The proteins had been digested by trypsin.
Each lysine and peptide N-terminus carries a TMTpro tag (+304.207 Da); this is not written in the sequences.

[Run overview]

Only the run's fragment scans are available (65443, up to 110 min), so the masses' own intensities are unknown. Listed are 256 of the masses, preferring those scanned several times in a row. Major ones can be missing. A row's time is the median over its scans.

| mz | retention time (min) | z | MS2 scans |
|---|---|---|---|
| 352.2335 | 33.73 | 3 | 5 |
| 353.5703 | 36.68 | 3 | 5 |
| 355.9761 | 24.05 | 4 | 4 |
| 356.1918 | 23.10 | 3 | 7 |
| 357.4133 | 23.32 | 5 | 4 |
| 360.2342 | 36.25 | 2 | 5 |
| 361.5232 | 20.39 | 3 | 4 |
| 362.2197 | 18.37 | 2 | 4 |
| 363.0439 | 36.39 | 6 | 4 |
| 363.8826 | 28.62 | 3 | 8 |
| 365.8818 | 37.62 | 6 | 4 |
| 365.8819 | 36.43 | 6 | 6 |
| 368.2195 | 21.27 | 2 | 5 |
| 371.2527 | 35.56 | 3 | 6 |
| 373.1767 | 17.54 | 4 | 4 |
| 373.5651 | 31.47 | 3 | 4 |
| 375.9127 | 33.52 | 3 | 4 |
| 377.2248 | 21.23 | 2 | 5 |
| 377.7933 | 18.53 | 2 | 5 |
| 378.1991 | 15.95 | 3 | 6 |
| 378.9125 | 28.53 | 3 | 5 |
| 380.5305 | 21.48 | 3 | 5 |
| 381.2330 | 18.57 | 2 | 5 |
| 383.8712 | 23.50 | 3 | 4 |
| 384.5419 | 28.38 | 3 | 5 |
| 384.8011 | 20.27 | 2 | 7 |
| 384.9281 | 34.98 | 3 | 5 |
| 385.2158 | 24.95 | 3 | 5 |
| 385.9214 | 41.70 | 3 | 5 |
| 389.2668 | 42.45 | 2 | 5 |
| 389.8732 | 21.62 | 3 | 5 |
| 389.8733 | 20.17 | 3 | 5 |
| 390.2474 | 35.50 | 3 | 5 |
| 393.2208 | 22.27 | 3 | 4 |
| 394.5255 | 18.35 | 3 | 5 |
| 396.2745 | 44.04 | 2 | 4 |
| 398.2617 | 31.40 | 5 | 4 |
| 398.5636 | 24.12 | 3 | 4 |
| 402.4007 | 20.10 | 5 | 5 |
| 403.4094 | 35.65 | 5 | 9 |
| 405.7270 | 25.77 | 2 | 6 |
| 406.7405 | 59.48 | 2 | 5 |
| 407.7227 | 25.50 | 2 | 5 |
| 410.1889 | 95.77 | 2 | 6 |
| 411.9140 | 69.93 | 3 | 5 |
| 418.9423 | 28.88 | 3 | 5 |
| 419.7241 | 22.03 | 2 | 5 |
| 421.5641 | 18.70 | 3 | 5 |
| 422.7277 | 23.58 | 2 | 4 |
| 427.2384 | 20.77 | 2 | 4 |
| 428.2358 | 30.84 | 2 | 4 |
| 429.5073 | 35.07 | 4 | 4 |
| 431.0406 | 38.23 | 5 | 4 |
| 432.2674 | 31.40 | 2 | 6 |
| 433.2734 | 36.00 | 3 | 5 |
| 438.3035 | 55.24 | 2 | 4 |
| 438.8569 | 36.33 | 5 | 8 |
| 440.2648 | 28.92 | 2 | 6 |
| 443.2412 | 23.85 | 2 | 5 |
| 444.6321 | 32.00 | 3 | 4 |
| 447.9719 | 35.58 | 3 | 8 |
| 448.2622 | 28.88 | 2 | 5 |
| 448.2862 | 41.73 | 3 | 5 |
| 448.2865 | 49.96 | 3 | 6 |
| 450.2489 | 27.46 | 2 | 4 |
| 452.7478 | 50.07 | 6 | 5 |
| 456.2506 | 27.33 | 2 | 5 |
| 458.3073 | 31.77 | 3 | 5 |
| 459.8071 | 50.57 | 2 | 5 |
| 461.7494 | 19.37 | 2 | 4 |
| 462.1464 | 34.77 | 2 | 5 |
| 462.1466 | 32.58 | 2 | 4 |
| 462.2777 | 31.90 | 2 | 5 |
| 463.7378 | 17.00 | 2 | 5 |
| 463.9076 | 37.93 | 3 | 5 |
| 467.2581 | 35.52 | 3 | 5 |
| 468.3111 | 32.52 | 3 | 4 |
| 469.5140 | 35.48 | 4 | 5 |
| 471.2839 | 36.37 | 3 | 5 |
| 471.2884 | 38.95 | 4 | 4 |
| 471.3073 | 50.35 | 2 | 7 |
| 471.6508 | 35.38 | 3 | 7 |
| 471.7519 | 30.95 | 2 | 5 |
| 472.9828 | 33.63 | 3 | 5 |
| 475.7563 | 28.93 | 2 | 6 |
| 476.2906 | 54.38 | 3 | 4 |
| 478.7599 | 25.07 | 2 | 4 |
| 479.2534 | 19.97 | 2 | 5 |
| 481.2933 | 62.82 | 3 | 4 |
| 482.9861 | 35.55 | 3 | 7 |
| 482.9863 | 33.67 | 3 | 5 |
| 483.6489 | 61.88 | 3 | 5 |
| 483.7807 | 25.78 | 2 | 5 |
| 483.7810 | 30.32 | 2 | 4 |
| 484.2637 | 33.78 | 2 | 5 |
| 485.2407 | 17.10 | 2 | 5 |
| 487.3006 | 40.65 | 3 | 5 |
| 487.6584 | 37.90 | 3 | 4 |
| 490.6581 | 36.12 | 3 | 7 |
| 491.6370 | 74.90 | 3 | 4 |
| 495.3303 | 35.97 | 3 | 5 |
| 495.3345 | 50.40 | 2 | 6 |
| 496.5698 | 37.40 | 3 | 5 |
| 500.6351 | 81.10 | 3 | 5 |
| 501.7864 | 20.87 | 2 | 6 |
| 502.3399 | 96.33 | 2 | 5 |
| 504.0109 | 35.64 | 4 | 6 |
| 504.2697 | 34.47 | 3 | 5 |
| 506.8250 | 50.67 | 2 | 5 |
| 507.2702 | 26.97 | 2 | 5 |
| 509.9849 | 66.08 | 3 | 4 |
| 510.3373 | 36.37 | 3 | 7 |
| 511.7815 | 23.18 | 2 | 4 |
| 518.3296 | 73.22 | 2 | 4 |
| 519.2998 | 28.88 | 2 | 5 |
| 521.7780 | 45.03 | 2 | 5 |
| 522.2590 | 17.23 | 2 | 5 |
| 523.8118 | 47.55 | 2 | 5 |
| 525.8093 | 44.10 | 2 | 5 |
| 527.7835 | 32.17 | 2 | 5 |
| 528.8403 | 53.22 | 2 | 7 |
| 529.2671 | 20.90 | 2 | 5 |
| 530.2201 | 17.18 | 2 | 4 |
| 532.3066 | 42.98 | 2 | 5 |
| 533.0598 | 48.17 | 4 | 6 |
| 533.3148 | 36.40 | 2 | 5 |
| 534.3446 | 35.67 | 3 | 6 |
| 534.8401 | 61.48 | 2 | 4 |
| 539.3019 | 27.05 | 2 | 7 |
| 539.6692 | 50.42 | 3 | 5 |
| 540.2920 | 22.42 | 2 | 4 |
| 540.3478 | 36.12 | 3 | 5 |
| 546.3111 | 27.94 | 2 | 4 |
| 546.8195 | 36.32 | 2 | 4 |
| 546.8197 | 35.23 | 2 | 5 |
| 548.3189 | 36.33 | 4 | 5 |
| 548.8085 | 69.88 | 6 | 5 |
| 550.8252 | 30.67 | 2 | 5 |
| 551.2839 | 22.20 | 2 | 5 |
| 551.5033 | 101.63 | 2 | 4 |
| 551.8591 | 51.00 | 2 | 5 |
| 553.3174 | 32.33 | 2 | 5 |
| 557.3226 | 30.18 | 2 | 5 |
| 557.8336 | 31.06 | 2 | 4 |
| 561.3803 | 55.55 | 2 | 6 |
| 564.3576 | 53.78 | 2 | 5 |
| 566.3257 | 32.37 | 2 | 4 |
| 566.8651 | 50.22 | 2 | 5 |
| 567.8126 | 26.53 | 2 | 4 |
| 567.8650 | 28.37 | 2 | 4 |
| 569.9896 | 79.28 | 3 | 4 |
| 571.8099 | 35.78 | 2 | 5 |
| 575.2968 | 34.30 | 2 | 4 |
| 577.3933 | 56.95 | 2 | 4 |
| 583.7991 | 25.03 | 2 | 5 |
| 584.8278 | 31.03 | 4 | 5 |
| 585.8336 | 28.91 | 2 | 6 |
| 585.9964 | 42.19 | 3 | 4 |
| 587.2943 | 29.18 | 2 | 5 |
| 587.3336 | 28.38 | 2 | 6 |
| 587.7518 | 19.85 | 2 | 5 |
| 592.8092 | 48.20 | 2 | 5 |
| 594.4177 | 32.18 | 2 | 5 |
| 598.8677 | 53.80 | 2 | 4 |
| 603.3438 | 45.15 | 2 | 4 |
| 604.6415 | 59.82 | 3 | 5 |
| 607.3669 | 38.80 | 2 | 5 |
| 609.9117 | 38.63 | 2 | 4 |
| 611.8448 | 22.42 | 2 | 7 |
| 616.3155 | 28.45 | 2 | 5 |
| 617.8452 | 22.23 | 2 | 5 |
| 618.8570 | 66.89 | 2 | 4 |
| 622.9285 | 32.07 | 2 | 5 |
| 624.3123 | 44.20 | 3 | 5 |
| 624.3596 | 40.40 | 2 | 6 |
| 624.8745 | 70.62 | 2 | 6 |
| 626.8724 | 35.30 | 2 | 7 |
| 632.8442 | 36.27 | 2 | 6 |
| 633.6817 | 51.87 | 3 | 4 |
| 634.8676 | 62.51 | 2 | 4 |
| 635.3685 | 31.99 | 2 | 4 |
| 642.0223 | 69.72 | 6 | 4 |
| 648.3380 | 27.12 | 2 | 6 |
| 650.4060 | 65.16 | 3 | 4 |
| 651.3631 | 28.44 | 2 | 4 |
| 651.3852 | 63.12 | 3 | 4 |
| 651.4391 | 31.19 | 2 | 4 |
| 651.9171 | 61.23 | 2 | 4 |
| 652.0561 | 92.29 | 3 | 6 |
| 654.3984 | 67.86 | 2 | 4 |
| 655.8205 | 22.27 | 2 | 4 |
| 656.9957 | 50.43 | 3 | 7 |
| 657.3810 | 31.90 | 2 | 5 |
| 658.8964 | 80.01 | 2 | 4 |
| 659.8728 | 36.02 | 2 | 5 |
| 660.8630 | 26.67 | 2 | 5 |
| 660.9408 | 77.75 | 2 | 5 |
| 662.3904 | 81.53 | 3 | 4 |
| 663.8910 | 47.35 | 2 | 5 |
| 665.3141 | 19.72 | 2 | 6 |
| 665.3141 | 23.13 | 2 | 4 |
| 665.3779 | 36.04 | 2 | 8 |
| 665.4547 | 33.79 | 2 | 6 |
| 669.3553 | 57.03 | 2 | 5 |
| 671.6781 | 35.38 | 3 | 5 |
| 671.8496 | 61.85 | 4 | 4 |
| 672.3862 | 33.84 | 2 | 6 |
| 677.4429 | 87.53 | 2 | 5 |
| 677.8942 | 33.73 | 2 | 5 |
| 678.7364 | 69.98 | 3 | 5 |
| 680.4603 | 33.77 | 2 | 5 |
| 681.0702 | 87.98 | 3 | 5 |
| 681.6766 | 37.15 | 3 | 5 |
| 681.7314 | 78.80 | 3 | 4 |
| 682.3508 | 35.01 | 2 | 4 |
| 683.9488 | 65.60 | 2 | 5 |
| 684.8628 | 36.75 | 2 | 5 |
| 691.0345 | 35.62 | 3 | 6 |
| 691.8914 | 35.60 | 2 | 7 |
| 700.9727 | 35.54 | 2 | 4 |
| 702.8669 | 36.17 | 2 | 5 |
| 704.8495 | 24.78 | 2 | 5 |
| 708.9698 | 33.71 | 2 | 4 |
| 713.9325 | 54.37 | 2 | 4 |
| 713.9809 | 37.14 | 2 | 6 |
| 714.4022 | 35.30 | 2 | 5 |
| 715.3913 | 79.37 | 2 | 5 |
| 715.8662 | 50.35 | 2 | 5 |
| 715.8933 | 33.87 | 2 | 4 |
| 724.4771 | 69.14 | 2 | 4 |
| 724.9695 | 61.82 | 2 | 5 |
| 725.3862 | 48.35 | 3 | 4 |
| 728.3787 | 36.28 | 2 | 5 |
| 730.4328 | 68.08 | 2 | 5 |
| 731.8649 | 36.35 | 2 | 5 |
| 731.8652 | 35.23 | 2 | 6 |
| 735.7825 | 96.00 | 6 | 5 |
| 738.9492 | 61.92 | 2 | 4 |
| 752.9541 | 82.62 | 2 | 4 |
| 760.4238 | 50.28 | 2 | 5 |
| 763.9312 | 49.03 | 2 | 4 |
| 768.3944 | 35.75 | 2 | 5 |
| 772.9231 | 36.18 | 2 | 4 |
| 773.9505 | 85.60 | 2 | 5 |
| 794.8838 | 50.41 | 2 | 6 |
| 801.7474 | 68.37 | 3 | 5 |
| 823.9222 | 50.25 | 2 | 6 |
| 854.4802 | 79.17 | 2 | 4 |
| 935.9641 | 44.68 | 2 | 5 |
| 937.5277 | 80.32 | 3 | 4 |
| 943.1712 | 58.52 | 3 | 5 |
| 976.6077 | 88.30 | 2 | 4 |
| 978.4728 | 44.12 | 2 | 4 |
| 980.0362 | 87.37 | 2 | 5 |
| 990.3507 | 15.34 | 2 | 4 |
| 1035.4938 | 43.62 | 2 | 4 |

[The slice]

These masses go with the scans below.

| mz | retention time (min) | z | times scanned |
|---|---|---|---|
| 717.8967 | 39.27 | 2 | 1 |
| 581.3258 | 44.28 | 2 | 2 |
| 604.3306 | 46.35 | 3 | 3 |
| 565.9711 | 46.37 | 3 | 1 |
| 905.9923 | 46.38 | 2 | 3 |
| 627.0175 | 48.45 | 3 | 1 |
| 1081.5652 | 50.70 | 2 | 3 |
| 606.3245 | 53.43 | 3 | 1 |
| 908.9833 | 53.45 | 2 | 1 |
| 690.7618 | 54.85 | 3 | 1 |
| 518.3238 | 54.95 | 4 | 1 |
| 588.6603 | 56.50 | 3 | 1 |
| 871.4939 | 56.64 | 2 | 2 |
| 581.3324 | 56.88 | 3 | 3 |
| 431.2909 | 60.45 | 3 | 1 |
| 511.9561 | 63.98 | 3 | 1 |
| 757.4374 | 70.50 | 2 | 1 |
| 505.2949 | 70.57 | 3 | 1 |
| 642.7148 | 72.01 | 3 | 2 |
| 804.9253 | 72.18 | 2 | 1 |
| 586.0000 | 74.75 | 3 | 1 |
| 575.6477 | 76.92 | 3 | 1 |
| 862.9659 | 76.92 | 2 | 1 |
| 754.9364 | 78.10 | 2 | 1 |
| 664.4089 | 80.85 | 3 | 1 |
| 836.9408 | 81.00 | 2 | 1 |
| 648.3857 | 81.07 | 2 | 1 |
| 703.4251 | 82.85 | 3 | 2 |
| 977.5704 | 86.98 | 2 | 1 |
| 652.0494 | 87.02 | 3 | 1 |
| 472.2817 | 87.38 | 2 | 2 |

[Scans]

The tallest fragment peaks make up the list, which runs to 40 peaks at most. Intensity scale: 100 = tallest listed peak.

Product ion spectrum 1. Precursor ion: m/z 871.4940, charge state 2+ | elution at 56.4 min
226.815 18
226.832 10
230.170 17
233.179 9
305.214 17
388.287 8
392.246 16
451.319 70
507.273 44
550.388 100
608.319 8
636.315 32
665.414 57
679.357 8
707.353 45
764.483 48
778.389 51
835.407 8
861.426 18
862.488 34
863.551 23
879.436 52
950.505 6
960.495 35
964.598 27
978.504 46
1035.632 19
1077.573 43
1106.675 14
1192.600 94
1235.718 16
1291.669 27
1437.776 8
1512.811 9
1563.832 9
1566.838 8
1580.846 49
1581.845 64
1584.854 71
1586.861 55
Ion assignments: y1 (451.319); y2 (550.388); y3 (665.414); y4 (764.483); y5 (863.551); y6 (964.598); y7 (1035.632); y8 (1106.675); y9 (1235.718); b1 (392.246); b2 (507.273); b3 (636.315); b4 (707.353); b5 (778.389); b6 (879.436); b7 (978.504); b8 (1077.573); b9 (1192.600); b10 (1291.669); b6-H2O (861.426); b7-H2O (960.495); a3 (608.319); a4 (679.357); a7 (950.505); parent-H2O++ (862.488); cleaved tag (305.214)
Sequence: SDEAATVVDVK
Match probability: 99%

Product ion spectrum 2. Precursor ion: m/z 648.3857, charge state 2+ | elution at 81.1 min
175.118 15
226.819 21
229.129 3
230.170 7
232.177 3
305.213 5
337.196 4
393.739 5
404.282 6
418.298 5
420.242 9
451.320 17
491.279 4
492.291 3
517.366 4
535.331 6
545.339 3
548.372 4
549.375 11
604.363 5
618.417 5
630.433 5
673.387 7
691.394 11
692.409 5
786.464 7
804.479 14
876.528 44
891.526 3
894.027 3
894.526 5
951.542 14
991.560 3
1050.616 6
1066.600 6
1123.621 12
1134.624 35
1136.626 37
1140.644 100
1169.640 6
Ion assignments: y1 (175.118); y4 (492.291); y6 (692.409); y8 (876.528); b1 (420.242); b2 (491.279); b3 (604.363); b4 (691.394); b5 (804.479); b6 (951.542); b7 (1050.616); y2-NH3 (229.129); b4-H2O (673.387); b5-H2O (786.464); cleaved tag (305.213)
Sequence: DALSLFVAR
Match probability: 99%

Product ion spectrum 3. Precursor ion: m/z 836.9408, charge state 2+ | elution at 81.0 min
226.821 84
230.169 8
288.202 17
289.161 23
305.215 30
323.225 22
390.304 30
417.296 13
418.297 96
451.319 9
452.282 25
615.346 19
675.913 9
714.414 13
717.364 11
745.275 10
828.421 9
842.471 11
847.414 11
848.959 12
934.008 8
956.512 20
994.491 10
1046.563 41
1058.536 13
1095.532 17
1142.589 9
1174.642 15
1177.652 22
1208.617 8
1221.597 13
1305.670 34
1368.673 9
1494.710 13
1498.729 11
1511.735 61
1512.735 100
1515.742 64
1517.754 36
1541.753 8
Ion assignments: y2 (289.161); y5 (717.364); y8 (1058.536); y9 (1221.597); b1 (452.282); b2 (615.346); b3 (714.414); b4 (842.471); b5 (956.512); b6 (1142.589); parent-NH3++ (828.421); cleaved tag (305.215)
Sequence: FYVQNWIENR
Match probability: 99%

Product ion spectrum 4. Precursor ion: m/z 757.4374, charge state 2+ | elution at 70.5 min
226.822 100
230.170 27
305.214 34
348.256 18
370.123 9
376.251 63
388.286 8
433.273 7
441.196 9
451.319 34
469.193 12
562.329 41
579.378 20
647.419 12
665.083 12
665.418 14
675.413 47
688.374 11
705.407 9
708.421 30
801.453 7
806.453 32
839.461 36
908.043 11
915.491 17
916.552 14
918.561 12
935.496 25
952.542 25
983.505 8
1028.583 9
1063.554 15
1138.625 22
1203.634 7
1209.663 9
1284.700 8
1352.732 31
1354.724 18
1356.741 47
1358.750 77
Ion assignments: y1 (451.319); y2 (579.378); y3 (708.421); y4 (839.461); y5 (952.542); y6 (1138.625); b1 (376.251); b2 (562.329); b3 (675.413); b4 (806.453); b5 (935.496); b6 (1063.554); a1 (348.256); a3 (647.419); cleaved tag (305.214)
Sequence: AWLMEQK
Match probability: 99%

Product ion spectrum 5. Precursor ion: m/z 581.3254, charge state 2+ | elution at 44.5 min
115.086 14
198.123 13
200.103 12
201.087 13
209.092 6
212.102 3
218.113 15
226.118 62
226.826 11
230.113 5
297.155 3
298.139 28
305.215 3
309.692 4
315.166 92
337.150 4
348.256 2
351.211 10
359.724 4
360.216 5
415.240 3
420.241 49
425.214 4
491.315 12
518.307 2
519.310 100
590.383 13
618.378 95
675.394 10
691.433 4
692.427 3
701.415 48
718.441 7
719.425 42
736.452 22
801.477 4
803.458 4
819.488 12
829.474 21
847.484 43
Ion assignments: y2 (218.113); y3 (315.166); b1 (420.241); b2 (519.310); b3 (618.378); b4 (719.425); b5 (847.484); y2-H2O (200.103); y2-NH3 (201.087); y3-H2O (297.155); y3-NH3 (298.139); y4-H2O (425.214); b4-H2O (701.415); b5-H2O (829.474); a2 (491.315); a3 (590.383); a4 (691.433); a5 (819.488); int. QP-CO (198.123); int. TQ-H2O (212.102); int. QP (226.118); int. TQ (230.113); cleaved tag (305.215)
Sequence: DVVTQPQA
Match probability: 99%

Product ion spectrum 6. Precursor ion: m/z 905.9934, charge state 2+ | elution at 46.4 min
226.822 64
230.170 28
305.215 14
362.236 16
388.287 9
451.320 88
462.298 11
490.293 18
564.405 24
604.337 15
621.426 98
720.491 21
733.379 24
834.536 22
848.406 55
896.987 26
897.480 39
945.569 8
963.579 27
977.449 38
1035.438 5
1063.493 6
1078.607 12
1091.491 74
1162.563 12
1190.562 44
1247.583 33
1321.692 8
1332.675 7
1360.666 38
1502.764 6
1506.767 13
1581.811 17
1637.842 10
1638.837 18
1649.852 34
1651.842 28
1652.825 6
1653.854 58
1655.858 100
Ion assignments: y1 (451.320); y2 (564.405); y3 (621.426); y4 (720.491); y5 (834.536); y6 (963.579); y7 (1078.607); y9 (1321.692); b1 (362.236); b2 (490.293); b3 (604.337); b4 (733.379); b5 (848.406); b6 (977.449); b7 (1091.491); b8 (1190.562); b9 (1247.583); b10 (1360.666); a2 (462.298); a7 (1063.493); a8 (1162.563); a10 (1332.675); parent-H2O++ (896.987); parent-NH3++ (897.480); cleaved tag (305.215)
Sequence: GQNEDQ[Deamidated]NVGIK
Match probability: 99%

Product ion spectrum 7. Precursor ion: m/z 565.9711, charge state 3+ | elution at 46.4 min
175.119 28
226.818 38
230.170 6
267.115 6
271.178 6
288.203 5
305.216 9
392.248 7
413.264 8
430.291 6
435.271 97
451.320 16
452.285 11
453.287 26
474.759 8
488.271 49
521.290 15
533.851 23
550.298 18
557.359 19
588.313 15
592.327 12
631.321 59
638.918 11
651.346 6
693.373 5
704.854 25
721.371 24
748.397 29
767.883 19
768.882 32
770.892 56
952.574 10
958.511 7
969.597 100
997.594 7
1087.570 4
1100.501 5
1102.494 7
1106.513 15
Ion assignments: y1 (175.119); y2 (288.203); y3 (435.271); y4 (550.298); y5 (651.346); y6 (748.397); y8++ (488.271); y10++ (588.313); b1 (392.248); b2 (521.290); b3 (592.327); b4 (721.371); b6++ (474.759); b9++ (631.321); b10++ (704.854); y2-NH3 (271.178); y8-NH3 (958.511); a4 (693.373); cleaved tag (305.216)
Sequence: SEAEARPTN[Deamidated]FIR
Match probability: 99%

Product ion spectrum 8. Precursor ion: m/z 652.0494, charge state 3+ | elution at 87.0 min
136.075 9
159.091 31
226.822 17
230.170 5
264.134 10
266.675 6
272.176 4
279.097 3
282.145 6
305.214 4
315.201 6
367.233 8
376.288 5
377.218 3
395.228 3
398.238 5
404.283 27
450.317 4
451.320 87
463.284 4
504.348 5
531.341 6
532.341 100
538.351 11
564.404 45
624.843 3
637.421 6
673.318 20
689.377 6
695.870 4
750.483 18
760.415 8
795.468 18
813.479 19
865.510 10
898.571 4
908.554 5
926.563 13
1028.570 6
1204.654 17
Ion assignments: y1 (451.320); y2 (564.404); y3 (750.483); y4 (865.510); y5 (1028.570); b1 (404.283); b2 (532.341); b5 (813.479); b6 (926.563); b8 (1204.654); y3-NH3++ (367.233); b5-H2O (795.468); b6-H2O (908.554); a1 (376.288); a2 (504.348); a6 (898.571); int. PPS-H2O (264.134); int. YD (279.097); int. PPS (282.145); int. PPSI (395.228); int. PPSIYD (673.318); Imm-Y (136.075); Imm-W (159.091); cleaved tag (305.214)
Sequence: VQPPSIYDWIK
Match probability: 99%

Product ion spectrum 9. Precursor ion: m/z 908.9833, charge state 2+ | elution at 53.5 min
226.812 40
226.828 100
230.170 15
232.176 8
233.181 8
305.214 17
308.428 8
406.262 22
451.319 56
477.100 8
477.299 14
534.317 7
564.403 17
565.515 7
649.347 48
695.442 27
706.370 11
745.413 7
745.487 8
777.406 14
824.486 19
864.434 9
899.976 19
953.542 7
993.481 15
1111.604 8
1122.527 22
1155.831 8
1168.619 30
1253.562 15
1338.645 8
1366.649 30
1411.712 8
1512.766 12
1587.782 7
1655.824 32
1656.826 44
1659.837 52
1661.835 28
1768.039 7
Ion assignments: y1 (451.319); y2 (564.403); y3 (695.442); y4 (824.486); y7 (1111.604); y8 (1168.619); y11 (1411.712); b1 (406.262); b2 (477.299); b3 (534.317); b4 (649.347); b5 (706.370); b6 (777.406); b7 (864.434); b8 (993.481); b9 (1122.527); b10 (1253.562); b11 (1366.649); a11 (1338.645); parent-H2O++ (899.976); cleaved tag (305.214)
Sequence: TAGDGASEEMLK
Match probability: 99%

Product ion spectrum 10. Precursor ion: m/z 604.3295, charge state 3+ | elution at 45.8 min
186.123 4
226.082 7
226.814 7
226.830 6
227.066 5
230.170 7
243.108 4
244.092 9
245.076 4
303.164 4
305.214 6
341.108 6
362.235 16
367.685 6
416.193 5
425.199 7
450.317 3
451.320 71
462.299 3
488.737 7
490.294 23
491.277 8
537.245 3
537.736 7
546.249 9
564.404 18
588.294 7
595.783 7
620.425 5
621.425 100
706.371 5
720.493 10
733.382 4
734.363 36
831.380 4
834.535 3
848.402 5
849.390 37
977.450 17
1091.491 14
Same neutral mass as scan 6, in a different charge state. A modification may sit on another residue here, which would move the fragments between the two sites. Shared peaks include that scan's b2, b6, b7, y1, y2, y3, y4 and y5.
Ion assignments: y1 (451.320); y2 (564.404); y3 (621.425); y4 (720.493); y5 (834.535); b1 (362.235); b2 (490.294); b4 (734.363); b5 (849.390); b6 (977.450); b7 (1091.491); b3-NH3 (588.294); b5-H2O (831.380); a2 (462.299); a4 (706.371); int. N[Deamidated]E-H2O (227.066); int. QN (243.108); int. QN[Deamidated] (244.092); int. N[Deamidated]E (245.076); cleaved tag (305.214)
Sequence: GQN[Deamidated]EDQNVGIK
Match probability: 80%
Other contenders: GQ[Deamidated]NEDQNVGIK, probability 20%
Same sequence; the site is what is uncertain.

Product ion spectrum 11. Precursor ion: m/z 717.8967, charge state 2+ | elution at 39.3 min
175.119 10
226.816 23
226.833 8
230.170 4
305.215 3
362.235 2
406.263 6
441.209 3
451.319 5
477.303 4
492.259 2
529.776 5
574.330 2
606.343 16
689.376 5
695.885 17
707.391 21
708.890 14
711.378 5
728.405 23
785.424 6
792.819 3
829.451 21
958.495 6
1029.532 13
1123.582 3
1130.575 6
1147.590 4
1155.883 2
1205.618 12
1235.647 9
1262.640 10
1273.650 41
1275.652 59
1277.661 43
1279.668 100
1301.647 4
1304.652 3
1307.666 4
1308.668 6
Ion assignments: y1 (175.119); y6 (574.330); y8 (728.405); y9 (829.451); y10 (958.495); y11 (1029.532); b1 (406.263); b2 (477.303); b3 (606.343); b4 (707.391); b10 (1147.590); y8-NH3 (711.378); b4-H2O (689.376); b10-NH3 (1130.575); parent-H2O++ (708.890); int. PGGTGA (441.209); cleaved tag (305.215)
Sequence: TAQ[Deamidated]TPGGTGALR
Match probability: 99%

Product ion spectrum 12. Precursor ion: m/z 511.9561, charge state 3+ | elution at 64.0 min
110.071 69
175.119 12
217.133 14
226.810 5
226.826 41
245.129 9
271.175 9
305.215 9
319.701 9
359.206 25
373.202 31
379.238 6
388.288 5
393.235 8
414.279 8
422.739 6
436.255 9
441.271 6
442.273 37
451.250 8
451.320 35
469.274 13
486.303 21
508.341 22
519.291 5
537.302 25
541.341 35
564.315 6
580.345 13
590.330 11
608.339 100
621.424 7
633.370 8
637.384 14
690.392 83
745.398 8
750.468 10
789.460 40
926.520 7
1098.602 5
Ion assignments: y1 (175.119); y4 (486.303); y5 (633.370); y6 (690.392); y7 (789.460); y8 (926.520); y10 (1098.602); b1 (436.255); b2 (537.302); b3 (608.339); b4 (745.398); b4++ (373.202); b5++ (422.739); b6++ (451.250); y2-NH3 (271.175); y4-NH3 (469.274); b2-H2O (519.291); b3-H2O (590.330); a3 (580.345); int. FP-CO (217.133); int. FP (245.129); Imm-H (110.071); cleaved tag (305.215)
Sequence: MTAHVGFPTLR
Match probability: 99%

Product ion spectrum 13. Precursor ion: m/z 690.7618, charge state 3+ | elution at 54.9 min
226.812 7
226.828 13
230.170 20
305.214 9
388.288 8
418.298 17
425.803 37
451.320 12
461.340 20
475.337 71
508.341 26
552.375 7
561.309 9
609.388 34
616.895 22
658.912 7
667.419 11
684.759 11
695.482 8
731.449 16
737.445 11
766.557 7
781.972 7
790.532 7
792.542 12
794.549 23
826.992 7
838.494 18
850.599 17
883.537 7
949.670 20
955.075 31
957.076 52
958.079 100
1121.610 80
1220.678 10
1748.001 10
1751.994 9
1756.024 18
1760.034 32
Ion assignments: y1 (451.320); y2 (508.341); y3 (609.388); y4 (737.445); y5 (838.494); y8 (1121.610); y8++ (561.309); y9 (1220.678); y10++ (826.992); b1 (418.298); b2 (850.599); b2++ (425.803); b3 (949.670); b3++ (475.337); b5++ (552.375); b6++ (616.895); b7++ (667.419); b8++ (731.449); b9++ (781.972); b7-NH3++ (658.912); parent-H2O+++ (684.759); cleaved tag (305.214)
Sequence: LKVPGETQTGK
Match probability: 99%

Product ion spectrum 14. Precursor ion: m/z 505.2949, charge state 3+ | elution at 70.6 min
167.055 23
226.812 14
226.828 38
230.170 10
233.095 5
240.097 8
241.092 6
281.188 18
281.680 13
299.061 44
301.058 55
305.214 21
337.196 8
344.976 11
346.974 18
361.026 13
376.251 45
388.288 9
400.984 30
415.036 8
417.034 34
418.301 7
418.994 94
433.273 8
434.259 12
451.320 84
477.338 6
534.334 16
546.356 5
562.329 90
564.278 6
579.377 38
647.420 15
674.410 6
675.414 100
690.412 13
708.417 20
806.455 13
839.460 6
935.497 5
The same neutral mass as scan 4, at another charge and at about the same time. The peaks in common include that scan's b2, b3, b4, b5, y1, y2, y3 and y4.
Ion assignments: y1 (451.320); y2 (579.377); y3 (708.417); y4 (839.460); b1 (376.251); b2 (562.329); b3 (675.414); b4 (806.455); b5 (935.497); y2-NH3++ (281.680); y3-H2O (690.412); a2 (534.334); a3 (647.420); cleaved tag (305.214)
Sequence: AWLMEQK
Match probability: 99%

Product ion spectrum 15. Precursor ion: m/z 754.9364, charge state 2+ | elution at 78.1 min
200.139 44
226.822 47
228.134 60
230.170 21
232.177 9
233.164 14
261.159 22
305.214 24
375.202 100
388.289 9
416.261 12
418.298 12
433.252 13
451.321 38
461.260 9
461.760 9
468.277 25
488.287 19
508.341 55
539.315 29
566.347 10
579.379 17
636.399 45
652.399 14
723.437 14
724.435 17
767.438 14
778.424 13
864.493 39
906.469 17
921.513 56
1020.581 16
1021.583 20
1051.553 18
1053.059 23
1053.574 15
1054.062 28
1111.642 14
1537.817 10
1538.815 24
Ion assignments: -
Sequence: no confident match

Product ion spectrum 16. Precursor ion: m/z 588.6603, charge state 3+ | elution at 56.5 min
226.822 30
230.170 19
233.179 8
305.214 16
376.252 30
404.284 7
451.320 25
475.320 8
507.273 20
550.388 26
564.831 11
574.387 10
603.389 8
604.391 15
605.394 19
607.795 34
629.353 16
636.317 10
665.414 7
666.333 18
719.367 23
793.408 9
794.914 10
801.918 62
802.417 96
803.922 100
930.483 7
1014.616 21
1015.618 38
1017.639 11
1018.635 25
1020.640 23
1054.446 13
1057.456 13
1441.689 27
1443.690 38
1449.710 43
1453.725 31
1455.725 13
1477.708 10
Ion assignments: -
Sequence: no reliable match

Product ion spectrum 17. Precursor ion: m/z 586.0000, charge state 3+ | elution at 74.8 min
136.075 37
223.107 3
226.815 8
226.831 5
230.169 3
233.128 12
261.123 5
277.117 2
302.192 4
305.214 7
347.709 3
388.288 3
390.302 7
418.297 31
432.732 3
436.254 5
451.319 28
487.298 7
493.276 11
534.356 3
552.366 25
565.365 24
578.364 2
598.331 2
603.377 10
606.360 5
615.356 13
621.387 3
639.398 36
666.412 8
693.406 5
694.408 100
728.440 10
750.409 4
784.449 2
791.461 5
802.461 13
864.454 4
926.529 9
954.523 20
Ion assignments: y1 (451.319); y2 (552.366); y3 (639.398); y4 (802.461); b1 (418.297); b2 (565.365); b3 (694.408); b4 (791.461); b5 (954.523); y2-H2O (534.356); y3-H2O (621.387); y4-H2O (784.449); a1 (390.302); a3 (666.412); a5 (926.529); int. PY-CO (233.128); int. PY (261.123); int. FE (277.117); Imm-Y (136.075); cleaved tag (305.214)
Sequence: IFEPYYSTK
Match probability: 99%

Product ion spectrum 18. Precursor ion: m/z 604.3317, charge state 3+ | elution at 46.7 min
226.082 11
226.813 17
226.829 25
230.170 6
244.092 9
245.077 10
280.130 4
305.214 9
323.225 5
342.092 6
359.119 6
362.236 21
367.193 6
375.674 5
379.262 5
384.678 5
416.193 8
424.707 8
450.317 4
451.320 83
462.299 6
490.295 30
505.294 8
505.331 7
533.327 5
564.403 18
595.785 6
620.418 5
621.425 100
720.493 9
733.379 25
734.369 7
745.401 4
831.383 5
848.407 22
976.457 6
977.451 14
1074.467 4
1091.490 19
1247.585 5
Same neutral mass as scan 6, in a different charge state and at about the same time. Shared peaks include that scan's b5, b6, b7, b9, y1, y2, y3 and y4.
Ion assignments: y1 (451.320); y2 (564.403); y3 (621.425); y4 (720.493); b1 (362.236); b2 (490.295); b4 (733.379); b5 (848.407); b6 (977.451); b7 (1091.490); b9 (1247.585); b5-NH3 (831.383); b7-NH3 (1074.467); a2 (462.299); int. NE-H2O (226.082); int. NE (244.092); int. ED (245.077); int. NED (359.119); cleaved tag (305.214)
Sequence: GQNEDQ[Deamidated]NVGIK
Match probability: 80%
Other contenders: GQNEDQN[Deamidated]VGIK, probability 20%
Same sequence; the site is what is uncertain.

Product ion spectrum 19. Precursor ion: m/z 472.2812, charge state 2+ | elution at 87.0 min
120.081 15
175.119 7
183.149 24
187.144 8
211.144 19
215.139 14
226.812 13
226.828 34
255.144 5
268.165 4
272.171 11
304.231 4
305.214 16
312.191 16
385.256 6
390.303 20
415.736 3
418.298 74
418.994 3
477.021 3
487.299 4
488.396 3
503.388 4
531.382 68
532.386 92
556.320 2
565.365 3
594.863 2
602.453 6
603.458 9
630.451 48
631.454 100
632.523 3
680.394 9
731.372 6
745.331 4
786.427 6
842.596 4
Ion assignments: -
Sequence: not identified

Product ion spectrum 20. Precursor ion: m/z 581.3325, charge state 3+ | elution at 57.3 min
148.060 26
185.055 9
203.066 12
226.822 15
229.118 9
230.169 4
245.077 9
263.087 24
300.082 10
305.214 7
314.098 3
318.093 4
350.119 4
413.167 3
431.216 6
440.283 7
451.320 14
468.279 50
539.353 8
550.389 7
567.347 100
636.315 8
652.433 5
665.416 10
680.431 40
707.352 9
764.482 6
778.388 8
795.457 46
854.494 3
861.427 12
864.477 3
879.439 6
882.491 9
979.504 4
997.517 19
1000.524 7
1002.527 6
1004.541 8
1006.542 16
The same neutral mass as scan 1, in a different charge state. Recurring here: that scan's b3, b4, b5, b6, y1, y2, y3 and y4.
Ion assignments: y1 (451.320); y2 (550.389); y3 (665.416); y4 (764.482); b3 (636.315); b4 (707.352); b5 (778.388); b6 (879.439); b6-H2O (861.427); cleaved tag (305.214)
Sequence: SDEAATVVDVK
Match probability: 90%

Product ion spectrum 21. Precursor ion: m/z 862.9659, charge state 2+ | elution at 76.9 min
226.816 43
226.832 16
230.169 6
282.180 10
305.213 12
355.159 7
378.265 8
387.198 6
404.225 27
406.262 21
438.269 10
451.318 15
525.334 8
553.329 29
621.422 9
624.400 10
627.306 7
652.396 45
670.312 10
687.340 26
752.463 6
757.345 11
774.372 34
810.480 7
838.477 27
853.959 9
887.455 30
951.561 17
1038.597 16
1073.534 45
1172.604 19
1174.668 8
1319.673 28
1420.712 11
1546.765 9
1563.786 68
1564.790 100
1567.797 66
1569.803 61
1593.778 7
Ion assignments: y4 (404.225); y7 (687.340); y8 (774.372); y9 (887.455); y10 (1073.534); y11 (1172.604); y12 (1319.673); b1 (406.262); b2 (553.329); b3 (652.396); b4 (838.477); b5 (951.561); b6 (1038.597); y4-NH3 (387.198); y7-NH3 (670.312); y8-NH3 (757.345); a1 (378.265); a2 (525.334); a3 (624.400); a4 (810.480); parent-H2O++ (853.959); int. PGEA (355.159); cleaved tag (305.213)
Sequence: TFVWISPGEAGTR
Match probability: 99%

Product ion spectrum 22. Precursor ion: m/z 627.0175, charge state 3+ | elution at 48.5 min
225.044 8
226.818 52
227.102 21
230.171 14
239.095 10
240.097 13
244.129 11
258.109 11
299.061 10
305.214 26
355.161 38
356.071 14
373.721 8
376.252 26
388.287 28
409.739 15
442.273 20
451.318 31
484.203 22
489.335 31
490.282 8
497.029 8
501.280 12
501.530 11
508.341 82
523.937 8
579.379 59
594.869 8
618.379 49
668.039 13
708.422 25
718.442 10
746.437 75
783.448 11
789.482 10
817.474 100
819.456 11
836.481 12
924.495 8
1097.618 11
Ion assignments: y1 (451.318); y2 (508.341); y3 (579.379); y4 (708.422); y5 (836.481); b1 (376.252); b2 (489.335); b3 (618.379); b4 (746.437); b5 (817.474); y5-NH3 (819.456); y5-H2O++ (409.739); a4 (718.442); a5 (789.482); int. PE (227.102); int. EQ-H2O (240.097); int. EQ (258.109); int. PEQ (355.161); int. PEQE (484.203); cleaved tag (305.214)
Sequence: ALEQAPEQEAGK
Match probability: 99%

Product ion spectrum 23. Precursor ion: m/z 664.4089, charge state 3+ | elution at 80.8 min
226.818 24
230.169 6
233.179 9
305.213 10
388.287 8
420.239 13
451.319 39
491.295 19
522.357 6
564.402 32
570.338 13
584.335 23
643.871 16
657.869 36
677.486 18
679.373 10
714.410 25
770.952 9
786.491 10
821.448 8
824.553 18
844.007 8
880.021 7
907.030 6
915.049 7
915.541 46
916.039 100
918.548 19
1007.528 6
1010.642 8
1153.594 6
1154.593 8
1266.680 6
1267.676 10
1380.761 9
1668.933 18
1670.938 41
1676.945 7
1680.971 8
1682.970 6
Ion assignments: y1 (451.319); y2 (564.402); y3 (677.486); y4 (824.553); y5 (1010.642); y6++ (570.338); y7++ (786.491); b1 (420.239); b3++ (491.295); b4++ (584.335); b5++ (657.869); b6++ (714.410); b7++ (770.952); cleaved tag (305.213)
Sequence: DKEWFILK
Match probability: 99%

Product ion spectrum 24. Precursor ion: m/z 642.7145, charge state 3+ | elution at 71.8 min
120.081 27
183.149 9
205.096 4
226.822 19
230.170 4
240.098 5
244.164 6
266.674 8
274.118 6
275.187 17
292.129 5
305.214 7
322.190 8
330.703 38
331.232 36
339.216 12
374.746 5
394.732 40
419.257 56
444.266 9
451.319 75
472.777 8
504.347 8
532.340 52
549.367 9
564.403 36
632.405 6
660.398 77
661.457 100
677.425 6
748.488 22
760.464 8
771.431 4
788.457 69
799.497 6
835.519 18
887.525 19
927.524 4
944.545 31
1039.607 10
Ion assignments: y1 (451.319); y2 (564.403); y3 (661.457); y3++ (331.232); y4 (748.488); y4++ (374.746); y5 (835.519); y7 (1039.607); b1 (419.257); b2 (532.340); b3 (660.398); b4 (788.457); b5 (887.525); b6 (944.545); b4-NH3 (771.431); b6-NH3 (927.524); a2 (504.347); a3 (632.405); a4 (760.464); int. GF (205.096); int. GFS-H2O (274.118); int. GFS (292.129); Imm-F (120.081); cleaved tag (305.214)
Sequence: NLQQVGFSSPLK
Match probability: 99%

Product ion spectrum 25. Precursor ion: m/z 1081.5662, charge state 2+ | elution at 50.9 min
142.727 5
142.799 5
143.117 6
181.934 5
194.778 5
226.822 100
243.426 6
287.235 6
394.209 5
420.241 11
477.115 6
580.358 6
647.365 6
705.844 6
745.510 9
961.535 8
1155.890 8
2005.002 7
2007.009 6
Ion assignments: -
Sequence: unassigned

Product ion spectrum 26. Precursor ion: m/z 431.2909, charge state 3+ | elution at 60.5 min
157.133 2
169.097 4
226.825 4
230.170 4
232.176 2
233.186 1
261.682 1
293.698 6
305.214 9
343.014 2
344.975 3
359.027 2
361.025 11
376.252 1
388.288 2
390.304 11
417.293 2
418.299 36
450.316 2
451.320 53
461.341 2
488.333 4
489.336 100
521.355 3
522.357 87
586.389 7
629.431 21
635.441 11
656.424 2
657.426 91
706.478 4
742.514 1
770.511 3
Ion assignments: y1 (451.320); y2 (522.357); y2++ (261.682); y3 (635.441); y4 (706.478); b1 (418.299); b2 (489.336); b3 (586.389); b4 (657.426); b5 (770.511); a1 (390.304); a2 (461.341); a4 (629.431); a5 (742.514); int. AP (169.097); cleaved tag (305.214)
Sequence: IAPAIAK
Match probability: 90%

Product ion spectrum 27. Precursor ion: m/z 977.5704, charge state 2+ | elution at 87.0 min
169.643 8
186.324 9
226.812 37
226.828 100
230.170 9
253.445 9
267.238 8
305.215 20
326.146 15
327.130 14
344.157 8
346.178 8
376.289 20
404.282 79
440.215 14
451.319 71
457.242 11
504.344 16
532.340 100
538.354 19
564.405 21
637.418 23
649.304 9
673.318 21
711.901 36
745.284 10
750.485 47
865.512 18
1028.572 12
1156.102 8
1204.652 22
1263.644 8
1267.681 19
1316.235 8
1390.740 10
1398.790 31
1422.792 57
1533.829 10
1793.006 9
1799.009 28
Same neutral mass as scan 8, in a different charge state and at about the same time. The peaks in common include scan 8's b1, b2, b8, y1, y2, y3, y4 and y5.
Ion assignments: y1 (451.319); y2 (564.405); y3 (750.485); y4 (865.512); y5 (1028.572); y9 (1422.792); y9++ (711.901); b1 (404.282); b2 (532.340); b8 (1204.652); b9 (1390.740); y10-NH3 (1533.829); a1 (376.289); a2 (504.344); int. PPSIYD (673.318); cleaved tag (305.215)
Sequence: VQPPSIYDWIK
Match probability: 99%

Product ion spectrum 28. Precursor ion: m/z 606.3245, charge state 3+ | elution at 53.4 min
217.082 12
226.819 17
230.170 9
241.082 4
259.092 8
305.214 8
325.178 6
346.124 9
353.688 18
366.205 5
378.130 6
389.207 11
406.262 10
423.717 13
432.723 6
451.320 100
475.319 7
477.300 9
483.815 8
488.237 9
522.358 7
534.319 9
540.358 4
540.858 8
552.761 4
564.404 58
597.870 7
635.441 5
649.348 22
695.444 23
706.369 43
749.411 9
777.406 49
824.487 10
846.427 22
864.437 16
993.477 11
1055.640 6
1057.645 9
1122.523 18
Same neutral mass as scan 9, at another charge and at about the same time. Shared peaks include that scan's b6, b7, b8, b9, y1, y2, y3 and y4.
Ion assignments: y1 (451.320); y2 (564.404); y3 (695.444); y4 (824.487); b1 (406.262); b2 (477.300); b3 (534.319); b4 (649.348); b5 (706.369); b6 (777.406); b7 (864.437); b8 (993.477); b9 (1122.523); b7-H2O (846.427); a6 (749.411); int. SE (217.082); int. EE-H2O (241.082); int. EE (259.092); int. SEE (346.124); cleaved tag (305.214)
Sequence: TAGDGASEEMLK
Match probability: 99%

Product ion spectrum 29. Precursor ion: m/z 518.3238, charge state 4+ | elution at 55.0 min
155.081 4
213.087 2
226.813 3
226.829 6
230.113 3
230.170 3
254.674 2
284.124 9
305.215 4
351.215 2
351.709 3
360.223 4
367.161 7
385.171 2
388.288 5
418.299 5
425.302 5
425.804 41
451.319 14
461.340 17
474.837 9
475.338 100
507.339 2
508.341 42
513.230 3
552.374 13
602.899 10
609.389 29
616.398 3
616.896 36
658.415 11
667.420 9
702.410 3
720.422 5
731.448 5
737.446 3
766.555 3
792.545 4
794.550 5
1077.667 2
Same neutral mass as scan 13, at another charge and at about the same time. Shared peaks include that scan's b5++, b6++, b7++, b8++, y1, y2, y3 and y4.
Ion assignments: y1 (451.319); y2 (508.341); y2++ (254.674); y3 (609.389); y4 (737.446); b1 (418.299); b2++ (425.804); b3++ (475.338); b5++ (552.374); b6++ (616.896); b7++ (667.420); b8++ (731.448); y4-NH3 (720.422); y4-H2O++ (360.223); b7-H2O++ (658.415); int. PG (155.081); int. TQ (230.113); int. PGE (284.124); int. PGET (385.171); int. PGETQ (513.230); cleaved tag (305.215)
Sequence: LKVPGETQTGK
Match probability: 99%

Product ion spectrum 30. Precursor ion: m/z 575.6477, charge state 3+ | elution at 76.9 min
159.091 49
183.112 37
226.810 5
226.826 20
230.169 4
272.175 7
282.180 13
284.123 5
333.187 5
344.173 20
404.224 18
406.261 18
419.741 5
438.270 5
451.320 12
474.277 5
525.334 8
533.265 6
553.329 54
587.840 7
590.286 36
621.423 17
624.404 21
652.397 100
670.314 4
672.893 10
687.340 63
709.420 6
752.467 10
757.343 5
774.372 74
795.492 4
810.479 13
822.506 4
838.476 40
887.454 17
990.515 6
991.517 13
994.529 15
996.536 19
Same neutral mass as scan 21, in a different charge state and at about the same time. The peaks in common include scan 21's b1, b2, b3, b4, y4, y7, y8 and y9.
Ion assignments: y3 (333.187); y4 (404.224); y5 (533.265); y6 (590.286); y7 (687.340); y7++ (344.173); y8 (774.372); y9 (887.454); b1 (406.261); b2 (553.329); b3 (652.397); b4 (838.476); y7-NH3 (670.314); y8-NH3 (757.343); a2 (525.334); a3 (624.404); a4 (810.479); int. PGE (284.123); Imm-W (159.091)
Sequence: TFVWISPGEAGTR
Match probability: 99%

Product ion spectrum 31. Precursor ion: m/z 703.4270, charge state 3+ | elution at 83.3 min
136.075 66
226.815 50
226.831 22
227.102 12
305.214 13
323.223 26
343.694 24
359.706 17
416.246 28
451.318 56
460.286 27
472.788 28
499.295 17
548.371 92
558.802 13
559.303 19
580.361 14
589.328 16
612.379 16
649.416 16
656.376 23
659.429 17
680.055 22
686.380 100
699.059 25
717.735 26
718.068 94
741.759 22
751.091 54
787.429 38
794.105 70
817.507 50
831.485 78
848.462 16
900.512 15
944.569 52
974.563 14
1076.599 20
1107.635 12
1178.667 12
Ion assignments: y1 (451.318); y2 (548.371); y3 (649.416); y5 (817.507); b5 (831.485); b6 (944.569); b7 (1107.635); b8 (1178.667); Imm-Y (136.075); cleaved tag (305.214)
Sequence: EINGIIYALPATPK
Match probability: 99%

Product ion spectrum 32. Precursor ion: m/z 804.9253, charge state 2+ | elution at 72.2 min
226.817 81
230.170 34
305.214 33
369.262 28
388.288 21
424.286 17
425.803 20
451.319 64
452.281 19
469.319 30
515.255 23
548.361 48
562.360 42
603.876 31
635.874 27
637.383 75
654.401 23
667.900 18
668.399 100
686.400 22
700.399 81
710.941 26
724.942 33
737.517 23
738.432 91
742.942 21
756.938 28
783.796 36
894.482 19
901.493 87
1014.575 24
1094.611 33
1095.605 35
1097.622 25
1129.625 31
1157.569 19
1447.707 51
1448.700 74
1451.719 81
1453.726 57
Ion assignments: y4 (515.255); y9 (1157.569); b1 (452.281); b4 (894.482); b6 (1094.611); a1 (424.286); a3 (738.432); cleaved tag (305.214)
Sequence: FWQQLSPQDR
Match probability: 90%

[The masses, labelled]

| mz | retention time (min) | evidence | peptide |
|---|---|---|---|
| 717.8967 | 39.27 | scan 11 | TAQ[Deamidated]TPGGTGALR |
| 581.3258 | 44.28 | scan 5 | DVVTQPQA |
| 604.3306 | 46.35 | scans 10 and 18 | GQN[Deamidated]EDQNVGIK (site uncertain) |
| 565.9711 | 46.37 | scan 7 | SEAEARPTN[Deamidated]FIR |
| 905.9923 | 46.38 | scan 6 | GQNEDQ[Deamidated]NVGIK |
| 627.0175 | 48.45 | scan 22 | ALEQAPEQEAGK |
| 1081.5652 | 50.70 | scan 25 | unknown |
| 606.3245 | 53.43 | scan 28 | TAGDGASEEMLK |
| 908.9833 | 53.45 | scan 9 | TAGDGASEEMLK |
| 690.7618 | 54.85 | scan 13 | LKVPGETQTGK |
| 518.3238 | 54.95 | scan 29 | LKVPGETQTGK |
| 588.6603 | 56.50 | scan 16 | unknown |
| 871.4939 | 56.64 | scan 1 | SDEAATVVDVK |
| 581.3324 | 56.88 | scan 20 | SDEAATVVDVK |
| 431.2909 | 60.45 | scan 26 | IAPAIAK |
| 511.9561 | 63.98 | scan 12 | MTAHVGFPTLR |
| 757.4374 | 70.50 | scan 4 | AWLMEQK |
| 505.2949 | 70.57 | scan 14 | AWLMEQK |
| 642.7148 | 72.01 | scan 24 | NLQQVGFSSPLK |
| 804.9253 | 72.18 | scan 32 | FWQQLSPQDR |
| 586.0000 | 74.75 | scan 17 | IFEPYYSTK |
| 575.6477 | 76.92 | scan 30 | TFVWISPGEAGTR |
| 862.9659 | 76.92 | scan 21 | TFVWISPGEAGTR |
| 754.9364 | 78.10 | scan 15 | unknown |
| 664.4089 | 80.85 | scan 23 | DKEWFILK |
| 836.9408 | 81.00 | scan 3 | FYVQNWIENR |
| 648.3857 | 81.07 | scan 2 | DALSLFVAR |
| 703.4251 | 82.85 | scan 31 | EINGIIYALPATPK |
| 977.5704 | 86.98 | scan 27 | VQPPSIYDWIK |
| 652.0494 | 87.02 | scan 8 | VQPPSIYDWIK |
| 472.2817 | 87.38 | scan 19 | unknown |